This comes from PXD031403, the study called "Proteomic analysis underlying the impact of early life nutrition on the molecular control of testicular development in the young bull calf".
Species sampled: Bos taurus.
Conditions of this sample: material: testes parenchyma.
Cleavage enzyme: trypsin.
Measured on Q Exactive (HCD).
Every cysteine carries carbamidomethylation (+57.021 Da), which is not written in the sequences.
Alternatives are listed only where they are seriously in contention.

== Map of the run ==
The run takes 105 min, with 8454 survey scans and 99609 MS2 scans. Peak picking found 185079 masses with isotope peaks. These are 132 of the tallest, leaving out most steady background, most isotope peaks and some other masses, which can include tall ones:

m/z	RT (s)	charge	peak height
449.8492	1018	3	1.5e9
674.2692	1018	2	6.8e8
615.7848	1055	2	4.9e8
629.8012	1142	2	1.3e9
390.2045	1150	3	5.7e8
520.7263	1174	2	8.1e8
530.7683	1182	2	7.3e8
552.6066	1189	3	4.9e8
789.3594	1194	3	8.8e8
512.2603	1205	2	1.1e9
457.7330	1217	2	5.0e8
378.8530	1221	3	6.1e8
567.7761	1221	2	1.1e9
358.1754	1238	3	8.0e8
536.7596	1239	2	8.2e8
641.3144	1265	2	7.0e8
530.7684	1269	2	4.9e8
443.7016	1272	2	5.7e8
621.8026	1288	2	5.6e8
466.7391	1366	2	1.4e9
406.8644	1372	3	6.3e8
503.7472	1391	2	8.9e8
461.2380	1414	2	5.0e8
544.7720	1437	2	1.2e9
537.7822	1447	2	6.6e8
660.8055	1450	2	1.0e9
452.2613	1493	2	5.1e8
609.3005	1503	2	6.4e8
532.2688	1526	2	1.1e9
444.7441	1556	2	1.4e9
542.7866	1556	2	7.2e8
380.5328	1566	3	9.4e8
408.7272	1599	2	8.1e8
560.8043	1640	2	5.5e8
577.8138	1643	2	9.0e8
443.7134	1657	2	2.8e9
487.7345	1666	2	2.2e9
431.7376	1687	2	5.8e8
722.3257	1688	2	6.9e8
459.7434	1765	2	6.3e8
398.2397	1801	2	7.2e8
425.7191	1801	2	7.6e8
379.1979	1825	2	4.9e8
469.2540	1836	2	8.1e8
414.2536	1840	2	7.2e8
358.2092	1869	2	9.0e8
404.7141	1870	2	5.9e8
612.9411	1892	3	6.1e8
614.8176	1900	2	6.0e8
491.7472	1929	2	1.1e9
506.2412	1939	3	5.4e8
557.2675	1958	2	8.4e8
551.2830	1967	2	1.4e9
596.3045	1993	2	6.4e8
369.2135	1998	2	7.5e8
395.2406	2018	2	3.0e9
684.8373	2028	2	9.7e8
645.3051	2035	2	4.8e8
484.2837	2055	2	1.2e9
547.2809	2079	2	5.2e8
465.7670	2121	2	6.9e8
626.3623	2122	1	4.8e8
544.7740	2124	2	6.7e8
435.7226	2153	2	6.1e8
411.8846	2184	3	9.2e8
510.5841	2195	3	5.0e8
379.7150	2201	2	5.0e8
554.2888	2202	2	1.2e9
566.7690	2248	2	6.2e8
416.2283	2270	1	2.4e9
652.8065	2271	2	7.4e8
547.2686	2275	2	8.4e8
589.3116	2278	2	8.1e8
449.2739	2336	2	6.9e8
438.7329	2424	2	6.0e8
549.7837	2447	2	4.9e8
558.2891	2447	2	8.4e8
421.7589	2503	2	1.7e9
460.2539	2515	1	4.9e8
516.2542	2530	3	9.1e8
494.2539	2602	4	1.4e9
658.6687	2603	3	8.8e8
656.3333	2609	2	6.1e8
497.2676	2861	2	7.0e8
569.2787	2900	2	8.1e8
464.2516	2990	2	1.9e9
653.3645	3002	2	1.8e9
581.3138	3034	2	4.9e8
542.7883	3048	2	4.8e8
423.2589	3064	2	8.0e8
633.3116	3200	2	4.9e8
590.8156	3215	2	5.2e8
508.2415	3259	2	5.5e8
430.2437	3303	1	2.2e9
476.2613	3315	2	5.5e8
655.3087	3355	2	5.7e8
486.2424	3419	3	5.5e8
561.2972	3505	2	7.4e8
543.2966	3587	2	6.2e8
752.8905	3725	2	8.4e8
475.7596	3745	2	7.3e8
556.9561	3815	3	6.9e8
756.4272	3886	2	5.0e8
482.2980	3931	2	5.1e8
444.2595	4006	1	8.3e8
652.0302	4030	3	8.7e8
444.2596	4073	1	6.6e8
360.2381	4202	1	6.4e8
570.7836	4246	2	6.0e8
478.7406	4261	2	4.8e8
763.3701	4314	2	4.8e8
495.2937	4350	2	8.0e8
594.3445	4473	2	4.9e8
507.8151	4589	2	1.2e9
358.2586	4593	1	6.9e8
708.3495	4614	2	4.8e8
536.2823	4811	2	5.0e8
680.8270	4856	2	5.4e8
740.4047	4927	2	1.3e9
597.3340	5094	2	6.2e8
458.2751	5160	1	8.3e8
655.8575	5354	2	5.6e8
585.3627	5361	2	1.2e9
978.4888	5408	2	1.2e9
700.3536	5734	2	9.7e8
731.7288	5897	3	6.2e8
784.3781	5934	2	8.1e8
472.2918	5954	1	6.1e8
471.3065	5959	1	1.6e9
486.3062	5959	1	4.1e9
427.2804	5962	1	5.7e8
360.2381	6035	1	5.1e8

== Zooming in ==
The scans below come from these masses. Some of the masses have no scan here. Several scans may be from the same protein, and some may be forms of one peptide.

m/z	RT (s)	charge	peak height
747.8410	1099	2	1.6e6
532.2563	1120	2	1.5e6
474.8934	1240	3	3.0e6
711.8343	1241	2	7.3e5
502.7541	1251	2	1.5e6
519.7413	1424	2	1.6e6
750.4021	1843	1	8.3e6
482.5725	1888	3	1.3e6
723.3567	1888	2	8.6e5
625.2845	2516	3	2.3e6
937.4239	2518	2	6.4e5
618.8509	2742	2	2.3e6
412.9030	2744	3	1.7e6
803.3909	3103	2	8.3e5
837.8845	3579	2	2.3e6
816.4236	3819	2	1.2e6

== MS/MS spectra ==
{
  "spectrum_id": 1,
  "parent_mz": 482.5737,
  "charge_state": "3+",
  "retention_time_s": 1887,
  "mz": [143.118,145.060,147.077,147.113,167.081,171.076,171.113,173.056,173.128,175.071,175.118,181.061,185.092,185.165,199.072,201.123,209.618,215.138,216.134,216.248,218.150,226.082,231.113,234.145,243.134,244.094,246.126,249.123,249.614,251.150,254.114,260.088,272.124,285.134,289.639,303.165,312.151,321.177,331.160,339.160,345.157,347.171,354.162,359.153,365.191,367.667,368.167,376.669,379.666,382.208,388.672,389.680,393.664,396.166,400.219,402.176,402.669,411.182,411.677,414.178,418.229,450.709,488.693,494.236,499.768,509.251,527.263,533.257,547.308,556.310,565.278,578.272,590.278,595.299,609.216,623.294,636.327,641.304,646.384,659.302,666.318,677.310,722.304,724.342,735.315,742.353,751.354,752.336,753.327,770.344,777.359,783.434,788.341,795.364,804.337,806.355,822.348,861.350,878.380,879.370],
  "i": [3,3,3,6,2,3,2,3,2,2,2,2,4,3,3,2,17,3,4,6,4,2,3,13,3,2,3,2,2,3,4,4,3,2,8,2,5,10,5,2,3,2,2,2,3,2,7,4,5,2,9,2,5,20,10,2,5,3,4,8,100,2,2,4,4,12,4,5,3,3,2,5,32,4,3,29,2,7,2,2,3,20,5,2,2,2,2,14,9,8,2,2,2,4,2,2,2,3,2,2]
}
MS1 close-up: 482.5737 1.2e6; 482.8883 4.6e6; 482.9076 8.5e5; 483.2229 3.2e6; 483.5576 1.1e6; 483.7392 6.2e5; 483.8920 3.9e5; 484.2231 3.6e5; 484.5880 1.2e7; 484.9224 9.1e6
Candidate sequences:
1. SSCISQHVISEAK (0.90)
Interpreted peaks: {"147.113": "y1 +K", "218.150": "y2 +A", "547.308": "y5 +ISE", "783.434": "y7 +HV", "499.768": "y9++ +SQ", "556.310": "y10++ +I", "636.327": "y11++ +C", "175.071": "b2 +SS", "201.123": "y2-NH3", "641.304": "b12-H2O++", "147.077": "a2"}
Further peaks fit a co-eluting peptide: EFHLNESGDPSSK, charge 3, m/z 482.89; its peaks: y2 234.145, y3 321.177, b3 414.178, y4 418.229, b4 527.263, y5 533.257, y6 590.278, y7 677.310, b6 770.344, y8 806.355

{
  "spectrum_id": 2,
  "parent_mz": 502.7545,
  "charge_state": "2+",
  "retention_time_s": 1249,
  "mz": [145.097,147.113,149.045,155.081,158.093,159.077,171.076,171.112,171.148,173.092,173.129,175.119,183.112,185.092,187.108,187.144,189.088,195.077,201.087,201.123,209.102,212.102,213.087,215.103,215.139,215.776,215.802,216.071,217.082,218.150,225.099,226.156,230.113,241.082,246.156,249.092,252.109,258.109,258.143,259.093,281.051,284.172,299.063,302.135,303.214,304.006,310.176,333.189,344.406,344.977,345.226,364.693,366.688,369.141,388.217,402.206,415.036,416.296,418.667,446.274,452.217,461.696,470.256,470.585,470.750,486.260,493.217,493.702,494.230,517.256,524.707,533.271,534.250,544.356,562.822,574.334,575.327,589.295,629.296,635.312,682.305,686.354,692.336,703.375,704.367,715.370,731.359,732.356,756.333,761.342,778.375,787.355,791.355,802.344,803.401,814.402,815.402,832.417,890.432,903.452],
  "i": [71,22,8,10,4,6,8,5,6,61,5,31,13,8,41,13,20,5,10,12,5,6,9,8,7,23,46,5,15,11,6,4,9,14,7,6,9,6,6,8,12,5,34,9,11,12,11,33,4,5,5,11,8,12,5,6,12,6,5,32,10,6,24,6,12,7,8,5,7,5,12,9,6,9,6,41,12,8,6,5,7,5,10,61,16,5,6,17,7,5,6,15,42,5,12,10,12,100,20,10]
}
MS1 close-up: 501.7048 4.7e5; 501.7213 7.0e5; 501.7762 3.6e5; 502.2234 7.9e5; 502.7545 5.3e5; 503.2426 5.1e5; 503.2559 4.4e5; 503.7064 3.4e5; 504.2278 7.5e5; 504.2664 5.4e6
Candidate sequences:
1. TAEEQLSAR (0.99)
Interpreted peaks: {"175.119": "y1 +R", "246.156": "y2 +A", "333.189": "y3 +S", "446.274": "y4 +L", "574.334": "y5 +Q", "703.375": "y6 +E", "832.417": "y7 +E", "903.452": "y8 +A", "173.092": "b2 +TA", "302.135": "b3 +E", "158.093": "y1-NH3", "686.354": "y6-NH3", "814.402": "y7-H2O", "155.081": "b2-H2O", "145.097": "a2"}

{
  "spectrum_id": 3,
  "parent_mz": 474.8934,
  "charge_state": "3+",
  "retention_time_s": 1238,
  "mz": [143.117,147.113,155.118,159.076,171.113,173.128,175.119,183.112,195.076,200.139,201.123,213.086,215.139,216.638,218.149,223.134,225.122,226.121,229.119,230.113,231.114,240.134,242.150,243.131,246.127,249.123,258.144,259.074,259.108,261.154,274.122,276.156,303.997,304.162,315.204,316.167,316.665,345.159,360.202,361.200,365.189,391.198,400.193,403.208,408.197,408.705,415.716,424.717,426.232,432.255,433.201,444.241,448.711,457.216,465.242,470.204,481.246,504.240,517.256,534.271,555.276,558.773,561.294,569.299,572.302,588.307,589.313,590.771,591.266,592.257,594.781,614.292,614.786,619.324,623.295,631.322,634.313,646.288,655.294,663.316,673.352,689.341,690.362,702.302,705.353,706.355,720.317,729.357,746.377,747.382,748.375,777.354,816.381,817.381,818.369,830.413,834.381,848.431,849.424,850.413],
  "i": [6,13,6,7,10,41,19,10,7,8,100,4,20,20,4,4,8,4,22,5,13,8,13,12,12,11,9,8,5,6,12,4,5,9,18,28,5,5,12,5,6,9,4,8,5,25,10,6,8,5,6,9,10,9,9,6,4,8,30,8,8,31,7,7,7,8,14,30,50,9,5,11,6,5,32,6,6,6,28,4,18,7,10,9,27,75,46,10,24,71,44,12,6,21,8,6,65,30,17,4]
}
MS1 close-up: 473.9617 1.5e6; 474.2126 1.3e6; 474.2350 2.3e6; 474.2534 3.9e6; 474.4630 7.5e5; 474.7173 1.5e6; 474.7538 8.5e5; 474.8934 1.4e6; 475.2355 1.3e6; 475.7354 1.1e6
Candidate sequences:
1. IEM(ox)SSLDGENRR (0.90)
Interpreted peaks: {"175.119": "y1 +R", "223.134": "y3++ +NR", "631.322": "y5 +GE", "316.167": "y5++", "517.256": "y9++", "590.771": "y10++ +M(ox)", "655.294": "y11++ +E", "243.131": "b2 +IE", "614.292": "y5-NH3", "558.773": "y10-CH4SO++", "623.295": "y11-CH4SO++", "646.288": "y11-H2O++", "225.122": "b2-H2O", "215.139": "a2"}

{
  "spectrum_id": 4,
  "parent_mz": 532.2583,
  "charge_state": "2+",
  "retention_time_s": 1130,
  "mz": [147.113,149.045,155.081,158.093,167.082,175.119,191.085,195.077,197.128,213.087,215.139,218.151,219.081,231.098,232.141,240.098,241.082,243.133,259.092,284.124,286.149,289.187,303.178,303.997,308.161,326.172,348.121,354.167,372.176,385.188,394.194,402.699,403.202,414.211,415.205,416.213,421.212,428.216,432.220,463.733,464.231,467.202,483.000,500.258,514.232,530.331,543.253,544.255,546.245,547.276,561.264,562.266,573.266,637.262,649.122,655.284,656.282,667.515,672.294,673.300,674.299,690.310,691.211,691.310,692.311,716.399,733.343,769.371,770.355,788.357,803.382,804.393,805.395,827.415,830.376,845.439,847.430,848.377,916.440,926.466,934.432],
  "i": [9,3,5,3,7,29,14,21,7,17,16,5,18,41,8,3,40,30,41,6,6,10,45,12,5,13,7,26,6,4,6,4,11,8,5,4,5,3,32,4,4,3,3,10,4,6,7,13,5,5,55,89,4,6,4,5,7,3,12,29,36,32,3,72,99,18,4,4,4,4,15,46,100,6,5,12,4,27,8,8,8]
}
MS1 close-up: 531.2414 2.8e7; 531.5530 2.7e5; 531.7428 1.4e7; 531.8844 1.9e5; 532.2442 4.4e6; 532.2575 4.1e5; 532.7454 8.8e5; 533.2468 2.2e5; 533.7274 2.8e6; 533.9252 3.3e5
Candidate sequences:
1. M(ox)AEGEAAVAAK (0.90)
Interpreted peaks: {"147.113": "y1 +K", "218.151": "y2 +A", "289.187": "y3 +A", "530.331": "y6 +AAV", "716.399": "y8 +GE", "845.439": "y9 +E", "219.081": "b2 +M(ox)A", "348.121": "b3 +E", "414.211": "y9-H2O++", "155.081": "b2-CH4SO", "284.124": "b3-CH4SO", "191.085": "a2", "500.258": "prec-CH4SO++"}

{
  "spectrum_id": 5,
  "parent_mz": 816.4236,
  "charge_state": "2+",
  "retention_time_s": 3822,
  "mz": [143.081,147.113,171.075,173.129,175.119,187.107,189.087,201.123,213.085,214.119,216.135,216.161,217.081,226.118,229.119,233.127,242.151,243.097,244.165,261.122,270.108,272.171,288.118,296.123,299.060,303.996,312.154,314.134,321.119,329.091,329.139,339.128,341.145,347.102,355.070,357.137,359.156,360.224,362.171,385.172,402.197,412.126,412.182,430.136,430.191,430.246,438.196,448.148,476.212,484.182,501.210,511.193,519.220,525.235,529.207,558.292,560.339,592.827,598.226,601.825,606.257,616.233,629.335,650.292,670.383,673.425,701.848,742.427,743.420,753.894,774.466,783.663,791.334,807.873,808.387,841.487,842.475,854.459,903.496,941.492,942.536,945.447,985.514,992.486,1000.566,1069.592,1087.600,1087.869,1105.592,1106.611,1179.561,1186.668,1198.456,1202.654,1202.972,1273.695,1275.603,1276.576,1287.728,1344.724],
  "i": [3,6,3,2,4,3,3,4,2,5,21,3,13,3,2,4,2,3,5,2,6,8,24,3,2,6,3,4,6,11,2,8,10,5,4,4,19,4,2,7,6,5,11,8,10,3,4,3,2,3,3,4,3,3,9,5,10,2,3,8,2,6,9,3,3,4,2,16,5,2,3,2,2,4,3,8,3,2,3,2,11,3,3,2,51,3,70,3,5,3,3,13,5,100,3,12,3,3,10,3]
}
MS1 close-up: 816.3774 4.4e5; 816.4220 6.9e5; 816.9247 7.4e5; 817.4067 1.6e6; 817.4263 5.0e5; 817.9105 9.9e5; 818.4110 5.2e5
Candidate sequences:
1. SEAAAPYTVLAQSAPR (0.99)
Interpreted peaks: {"175.119": "y1 +R", "272.171": "y2 +P", "430.246": "y4 +SA", "558.292": "y5 +Q", "629.335": "y6 +A", "742.427": "y7 +L", "841.487": "y8 +V", "942.536": "y9 +T", "1105.592": "y10 +Y", "1202.654": "y11 +P", "601.825": "y11++", "1273.695": "y12 +A", "1344.724": "y13 +A", "217.081": "b2 +SE", "288.118": "b3 +A", "359.156": "b4 +A", "430.191": "b5 +A", "1087.600": "y10-H2O", "592.827": "y11-H2O++", "270.108": "b3-H2O", "341.145": "b4-H2O", "412.182": "b5-H2O", "189.087": "a2", "402.197": "a5", "143.081": "internal AA", "173.129": "internal TV-CO", "201.123": "internal TV", "214.119": "internal AAA", "233.127": "internal PY-CO", "261.122": "internal PY", "362.171": "internal PYT"}

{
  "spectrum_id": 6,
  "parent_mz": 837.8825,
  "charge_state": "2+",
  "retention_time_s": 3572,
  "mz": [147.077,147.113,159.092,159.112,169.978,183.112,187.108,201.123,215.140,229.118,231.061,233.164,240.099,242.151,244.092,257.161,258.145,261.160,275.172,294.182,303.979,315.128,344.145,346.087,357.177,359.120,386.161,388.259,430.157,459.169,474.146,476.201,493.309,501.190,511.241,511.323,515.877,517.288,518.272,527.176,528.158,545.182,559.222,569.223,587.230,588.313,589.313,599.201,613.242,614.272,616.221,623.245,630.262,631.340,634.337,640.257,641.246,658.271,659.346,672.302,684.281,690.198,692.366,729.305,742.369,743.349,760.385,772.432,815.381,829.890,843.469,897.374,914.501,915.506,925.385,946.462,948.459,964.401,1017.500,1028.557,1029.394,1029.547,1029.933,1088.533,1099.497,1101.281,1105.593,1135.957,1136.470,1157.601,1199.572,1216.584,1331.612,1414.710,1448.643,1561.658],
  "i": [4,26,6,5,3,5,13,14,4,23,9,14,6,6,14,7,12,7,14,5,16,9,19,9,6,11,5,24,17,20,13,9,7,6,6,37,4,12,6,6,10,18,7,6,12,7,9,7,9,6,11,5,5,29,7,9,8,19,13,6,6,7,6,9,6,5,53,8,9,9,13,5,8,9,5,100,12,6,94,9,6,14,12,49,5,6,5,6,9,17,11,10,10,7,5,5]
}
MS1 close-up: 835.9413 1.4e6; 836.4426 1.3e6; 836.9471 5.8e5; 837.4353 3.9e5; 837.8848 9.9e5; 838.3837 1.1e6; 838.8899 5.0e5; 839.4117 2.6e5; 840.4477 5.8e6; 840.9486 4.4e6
Candidate sequences:
1. LDDDQAAWENELQK (0.99)
Interpreted peaks: {"147.113": "y1 +K", "275.172": "y2 +Q", "388.259": "y3 +L", "517.288": "y4 +E", "631.340": "y5 +N", "760.385": "y6 +E", "946.462": "y7 +W", "1017.500": "y8 +A", "1088.533": "y9 +A", "1216.584": "y10 +Q", "1331.612": "y11 +D", "1561.658": "y13 +DD", "229.118": "b2 +LD", "344.145": "b3 +D", "459.169": "b4 +D", "587.230": "b5 +Q", "658.271": "b6 +A", "729.305": "b7 +A", "257.161": "y2-H2O", "258.145": "y2-NH3", "742.369": "y6-H2O", "743.349": "y6-NH3", "1199.572": "y10-NH3", "569.223": "b5-H2O", "640.257": "b6-H2O", "641.246": "b6-NH3", "897.374": "b8-H2O", "201.123": "a2", "231.061": "internal DD", "242.151": "internal LQ", "244.092": "internal DQ", "315.128": "internal DQA", "346.087": "internal DDD", "357.177": "internal NEL", "359.120": "internal DDQ", "430.157": "internal DDQA", "474.146": "internal DDDQ", "159.092": "Imm-W"}
Further peaks fit a co-eluting peptide: FLEQQNAALAAEVNR, charge 2, m/z 837.43; its peaks: b2 261.160, y5 588.313, y6 659.346, y7 772.432, y8 843.469, y9 914.501, b11 1157.601

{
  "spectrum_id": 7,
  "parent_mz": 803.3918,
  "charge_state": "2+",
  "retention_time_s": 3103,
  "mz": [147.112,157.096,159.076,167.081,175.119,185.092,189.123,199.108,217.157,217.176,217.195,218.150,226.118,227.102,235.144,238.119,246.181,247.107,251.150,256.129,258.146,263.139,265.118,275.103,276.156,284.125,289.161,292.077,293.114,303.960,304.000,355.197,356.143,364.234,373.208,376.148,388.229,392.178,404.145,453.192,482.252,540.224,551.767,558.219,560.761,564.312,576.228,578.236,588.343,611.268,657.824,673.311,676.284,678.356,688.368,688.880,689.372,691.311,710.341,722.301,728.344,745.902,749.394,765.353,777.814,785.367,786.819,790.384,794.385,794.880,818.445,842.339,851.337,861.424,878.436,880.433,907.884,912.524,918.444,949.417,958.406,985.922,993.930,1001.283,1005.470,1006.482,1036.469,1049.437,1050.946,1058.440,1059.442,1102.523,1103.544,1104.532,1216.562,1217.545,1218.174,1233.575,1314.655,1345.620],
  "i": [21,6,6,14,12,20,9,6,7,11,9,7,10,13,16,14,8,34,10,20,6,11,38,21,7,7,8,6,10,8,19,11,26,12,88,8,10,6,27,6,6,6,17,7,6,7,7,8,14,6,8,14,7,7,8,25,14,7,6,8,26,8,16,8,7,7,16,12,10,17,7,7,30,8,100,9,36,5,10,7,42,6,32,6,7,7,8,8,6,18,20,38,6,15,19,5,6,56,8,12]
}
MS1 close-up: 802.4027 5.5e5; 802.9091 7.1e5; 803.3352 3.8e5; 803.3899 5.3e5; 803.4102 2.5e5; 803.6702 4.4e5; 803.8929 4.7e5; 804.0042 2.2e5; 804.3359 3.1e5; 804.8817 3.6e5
Candidate sequences:
1. LHLAENAEPEEPSAV (0.99)
Interpreted peaks: {"189.123": "y2 +AV", "276.156": "y3 +S", "373.208": "y4 +P", "728.344": "y7 +PEE", "251.150": "b2 +LH", "364.234": "b3 +L", "564.312": "b5 +AE", "678.356": "b6 +N", "749.394": "b7 +A", "878.436": "b8 +E", "1104.532": "b10 +PE", "1233.575": "b11 +E", "258.146": "y3-H2O", "355.197": "y4-H2O", "710.341": "y7-H2O", "794.385": "prec-H2O++", "794.880": "prec-NH3++", "238.119": "internal PSA-H2O", "256.129": "internal PSA", "356.143": "internal EPE", "611.268": "internal PEEPSA"}

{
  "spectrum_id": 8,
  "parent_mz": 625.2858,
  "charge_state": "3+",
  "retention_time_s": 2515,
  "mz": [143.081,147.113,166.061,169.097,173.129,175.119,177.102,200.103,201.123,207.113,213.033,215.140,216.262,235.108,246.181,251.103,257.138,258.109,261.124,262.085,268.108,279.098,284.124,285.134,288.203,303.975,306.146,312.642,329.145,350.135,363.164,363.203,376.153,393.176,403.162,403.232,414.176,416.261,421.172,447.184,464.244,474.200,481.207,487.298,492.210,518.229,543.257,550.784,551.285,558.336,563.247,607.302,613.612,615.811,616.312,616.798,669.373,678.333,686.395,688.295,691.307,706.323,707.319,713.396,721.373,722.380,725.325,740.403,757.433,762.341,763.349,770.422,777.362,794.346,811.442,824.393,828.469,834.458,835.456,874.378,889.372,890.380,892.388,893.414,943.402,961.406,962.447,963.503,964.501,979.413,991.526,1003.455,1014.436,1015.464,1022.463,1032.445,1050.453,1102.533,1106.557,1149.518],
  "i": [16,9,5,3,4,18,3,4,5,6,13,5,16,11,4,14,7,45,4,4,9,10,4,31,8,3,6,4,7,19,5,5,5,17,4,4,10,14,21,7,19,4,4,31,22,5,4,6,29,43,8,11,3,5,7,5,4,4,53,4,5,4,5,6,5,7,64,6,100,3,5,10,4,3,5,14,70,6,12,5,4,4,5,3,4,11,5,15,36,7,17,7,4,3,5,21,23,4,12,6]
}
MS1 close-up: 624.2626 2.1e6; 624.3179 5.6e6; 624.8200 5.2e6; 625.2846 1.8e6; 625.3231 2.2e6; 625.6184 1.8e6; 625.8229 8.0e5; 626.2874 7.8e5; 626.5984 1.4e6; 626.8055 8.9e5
Candidate sequences:
1. ELYHYADSAVTCTSTR (0.99)
Interpreted peaks: {"175.119": "y1 +R", "363.203": "y3 +ST", "464.244": "y4 +T", "312.642": "y5++ +C", "725.325": "y6 +T", "363.164": "y6++", "824.393": "y7 +V", "543.257": "b4", "706.323": "b5 +Y", "777.362": "b6 +A", "892.388": "b7 +D", "979.413": "b8 +S", "1050.453": "b9 +A", "1149.518": "b10 +V", "707.319": "y6-H2O", "874.378": "b7-H2O", "961.406": "b8-H2O", "481.207": "b8-H2O++", "1032.445": "b9-H2O", "215.140": "a2", "1022.463": "a9"}
Further peaks fit a co-eluting peptide: AADYAAQAAQLR, charge 2, m/z 624.82; its peaks: b2 143.081, b3 258.109, y2 288.203, y3 416.261, b4 421.172, y4 487.298, b5 492.210, y5 558.336, b6 563.247, y6 686.395, b7 691.307, y7 757.433, b8 762.341, y8 828.469, y9 991.526, y10 1106.557

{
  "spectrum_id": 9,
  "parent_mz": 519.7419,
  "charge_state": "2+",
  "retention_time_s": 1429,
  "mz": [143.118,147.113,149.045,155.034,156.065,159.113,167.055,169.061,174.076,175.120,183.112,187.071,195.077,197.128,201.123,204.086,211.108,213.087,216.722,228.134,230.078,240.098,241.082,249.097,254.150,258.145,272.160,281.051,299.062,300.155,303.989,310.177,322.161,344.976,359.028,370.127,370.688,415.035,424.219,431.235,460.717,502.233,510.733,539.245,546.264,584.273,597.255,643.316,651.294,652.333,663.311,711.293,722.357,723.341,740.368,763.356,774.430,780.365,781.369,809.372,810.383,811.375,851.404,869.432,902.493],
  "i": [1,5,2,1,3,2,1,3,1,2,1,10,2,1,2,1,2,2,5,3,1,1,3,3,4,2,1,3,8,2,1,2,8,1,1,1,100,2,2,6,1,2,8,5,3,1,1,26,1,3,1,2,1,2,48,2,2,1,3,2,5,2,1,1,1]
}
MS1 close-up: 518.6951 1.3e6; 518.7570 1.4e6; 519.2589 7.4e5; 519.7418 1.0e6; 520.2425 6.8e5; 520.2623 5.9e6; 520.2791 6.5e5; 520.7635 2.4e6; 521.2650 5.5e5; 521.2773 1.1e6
Candidate sequences:
1. QEEIDNYK (0.90)
Interpreted peaks: {"147.113": "y1 +K", "310.177": "y2 +Y", "424.219": "y3 +N", "539.245": "y4 +D", "652.333": "y5 +I", "781.369": "y6 +E", "763.356": "y6-H2O", "240.098": "b2-H2O", "241.082": "b2-NH3", "370.127": "b3-NH3", "597.255": "b5-H2O", "711.293": "b6-H2O", "510.733": "prec-H2O++"}
Further peaks fit a co-eluting peptide: EGIPPDQQR, charge 2, m/z 520.26; its peaks: y1 175.120, b2 187.071, b3 300.155, y3 431.235, y4 546.264, y5 643.316, y6 740.368

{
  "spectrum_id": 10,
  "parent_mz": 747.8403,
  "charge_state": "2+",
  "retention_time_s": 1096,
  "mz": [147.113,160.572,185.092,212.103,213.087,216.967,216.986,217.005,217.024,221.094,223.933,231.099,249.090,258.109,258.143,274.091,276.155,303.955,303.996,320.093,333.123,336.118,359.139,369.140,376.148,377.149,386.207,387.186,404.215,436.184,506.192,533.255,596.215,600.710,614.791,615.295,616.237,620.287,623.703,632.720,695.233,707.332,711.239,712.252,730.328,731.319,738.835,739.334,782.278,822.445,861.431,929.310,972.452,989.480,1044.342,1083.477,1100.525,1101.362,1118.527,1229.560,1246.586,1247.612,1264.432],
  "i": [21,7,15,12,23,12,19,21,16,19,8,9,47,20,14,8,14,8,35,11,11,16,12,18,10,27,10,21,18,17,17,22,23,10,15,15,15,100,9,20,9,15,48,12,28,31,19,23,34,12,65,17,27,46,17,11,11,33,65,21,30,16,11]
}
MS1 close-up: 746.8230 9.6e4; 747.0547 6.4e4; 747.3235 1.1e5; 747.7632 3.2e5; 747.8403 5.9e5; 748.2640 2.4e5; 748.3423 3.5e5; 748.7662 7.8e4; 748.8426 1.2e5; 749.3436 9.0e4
Candidate sequences:
1. M(ox)TQEQLQSEQEK (0.99)
Interpreted peaks: {"147.113": "y1 +K", "276.155": "y2 +E", "404.215": "y3 +Q", "533.255": "y4 +E", "620.287": "y5 +S", "861.431": "y7 +LQ", "989.480": "y8 +Q", "1118.527": "y9 +E", "1246.586": "y10 +Q", "249.090": "b2 +M(ox)T", "377.149": "b3 +Q", "506.192": "b4 +E", "258.143": "y2-H2O", "386.207": "y3-H2O", "387.186": "y3-NH3", "730.328": "y6-H2O", "731.319": "y6-NH3", "972.452": "y8-NH3", "1100.525": "y9-H2O", "1229.560": "y10-NH3", "614.791": "y10-H2O++", "185.092": "b2-CH4SO", "359.139": "b3-H2O", "616.237": "b5-H2O", "221.094": "a2", "738.835": "prec-H2O++", "739.334": "prec-NH3++", "258.109": "internal QE", "615.295": "y10-H2O++ isotope"}

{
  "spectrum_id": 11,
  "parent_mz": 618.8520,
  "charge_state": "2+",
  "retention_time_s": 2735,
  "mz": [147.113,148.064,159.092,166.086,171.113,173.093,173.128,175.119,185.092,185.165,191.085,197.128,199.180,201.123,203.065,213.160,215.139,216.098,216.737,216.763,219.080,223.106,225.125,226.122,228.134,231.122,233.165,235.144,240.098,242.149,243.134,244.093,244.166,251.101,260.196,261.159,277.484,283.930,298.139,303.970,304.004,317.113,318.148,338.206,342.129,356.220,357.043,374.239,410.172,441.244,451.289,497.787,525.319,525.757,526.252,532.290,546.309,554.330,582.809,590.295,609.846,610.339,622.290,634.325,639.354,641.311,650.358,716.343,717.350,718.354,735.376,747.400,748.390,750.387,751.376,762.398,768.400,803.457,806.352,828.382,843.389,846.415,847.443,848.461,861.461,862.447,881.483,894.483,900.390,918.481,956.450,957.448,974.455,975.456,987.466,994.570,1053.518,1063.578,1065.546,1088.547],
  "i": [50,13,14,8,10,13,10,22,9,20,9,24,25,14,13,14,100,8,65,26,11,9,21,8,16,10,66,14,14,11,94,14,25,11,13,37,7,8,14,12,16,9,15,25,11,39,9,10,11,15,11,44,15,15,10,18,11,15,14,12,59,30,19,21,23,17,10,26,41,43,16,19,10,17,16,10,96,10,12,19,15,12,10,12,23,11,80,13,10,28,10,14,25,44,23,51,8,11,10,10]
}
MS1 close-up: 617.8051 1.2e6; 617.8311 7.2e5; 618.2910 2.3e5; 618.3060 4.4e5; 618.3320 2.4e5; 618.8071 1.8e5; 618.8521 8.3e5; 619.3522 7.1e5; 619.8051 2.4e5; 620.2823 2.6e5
Candidate sequences:
1. ELLIENHQLK (0.99)
Interpreted peaks: {"147.113": "y1 +K", "260.196": "y2 +L", "525.319": "y4 +HQ", "639.354": "y5 +N", "768.400": "y6 +E", "881.483": "y7 +I", "441.244": "y7++", "994.570": "y8 +L", "497.787": "y8++", "554.330": "y9++ +L", "243.134": "b2 +EL", "356.220": "b3 +L", "750.387": "y6-H2O", "751.376": "y6-NH3", "225.125": "b2-H2O", "338.206": "b3-H2O", "451.289": "b4-H2O", "215.139": "a2", "609.846": "prec-H2O++", "610.339": "prec-NH3++"}

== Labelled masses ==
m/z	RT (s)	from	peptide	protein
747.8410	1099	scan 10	M(ox)TQEQLQSEQEK	ERC1
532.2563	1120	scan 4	M(ox)AEGEAAVAAK	OPTN
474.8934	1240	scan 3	IEM(ox)SSLDGENRR	NID2
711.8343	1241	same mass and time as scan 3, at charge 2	IEM(ox)SSLDGENRR	NID2
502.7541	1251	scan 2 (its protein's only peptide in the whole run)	TAEEQLSAR	HAUS1 (rests on one peptide)
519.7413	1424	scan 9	QEEIDNYK	ERC1
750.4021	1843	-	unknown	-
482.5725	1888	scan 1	SSCISQHVISEAK	LTBP4
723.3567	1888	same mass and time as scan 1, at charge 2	SSCISQHVISEAK	LTBP4
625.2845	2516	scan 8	ELYHYADSAVTCTSTR	NID2
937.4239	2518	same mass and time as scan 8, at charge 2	ELYHYADSAVTCTSTR	NID2
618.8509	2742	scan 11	ELLIENHQLK	OPTN
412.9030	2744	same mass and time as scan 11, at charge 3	ELLIENHQLK	OPTN
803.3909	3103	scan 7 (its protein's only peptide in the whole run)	LHLAENAEPEEPSAV	Coiled-coil domain containing 28B (A0AAA9TPS8) (rests on one peptide)
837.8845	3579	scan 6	LDDDQAAWENELQK	ERC1
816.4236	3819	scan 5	SEAAAPYTVLAQSAPR	LTBP4

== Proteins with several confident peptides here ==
- Scans 1 and 5: 2 peptides of Latent-transforming growth factor beta-binding protein 4 (LTBP4, G3MZT8). These scans cover residues 263-278 and 396-408 of its 1620 residues.
- Scans 3 and 8: 2 peptides of Nidogen-2 (NID2, A7E306). These scans cover residues 677-692 and 1186-1197 of its 1305 residues.
- Scans 4 and 11: 2 peptides of Optineurin (OPTN, Q3ZC32). These scans cover residues 46-55 and 183-193 of its 573 residues.
- Scans 6, 9 and 10: 3 peptides of ELKS/RAB6-interacting/CAST family member 1 (ERC1, A0A3Q1NKD1). These scans cover residues 644-651 and 1057-1082 of its 1120 residues.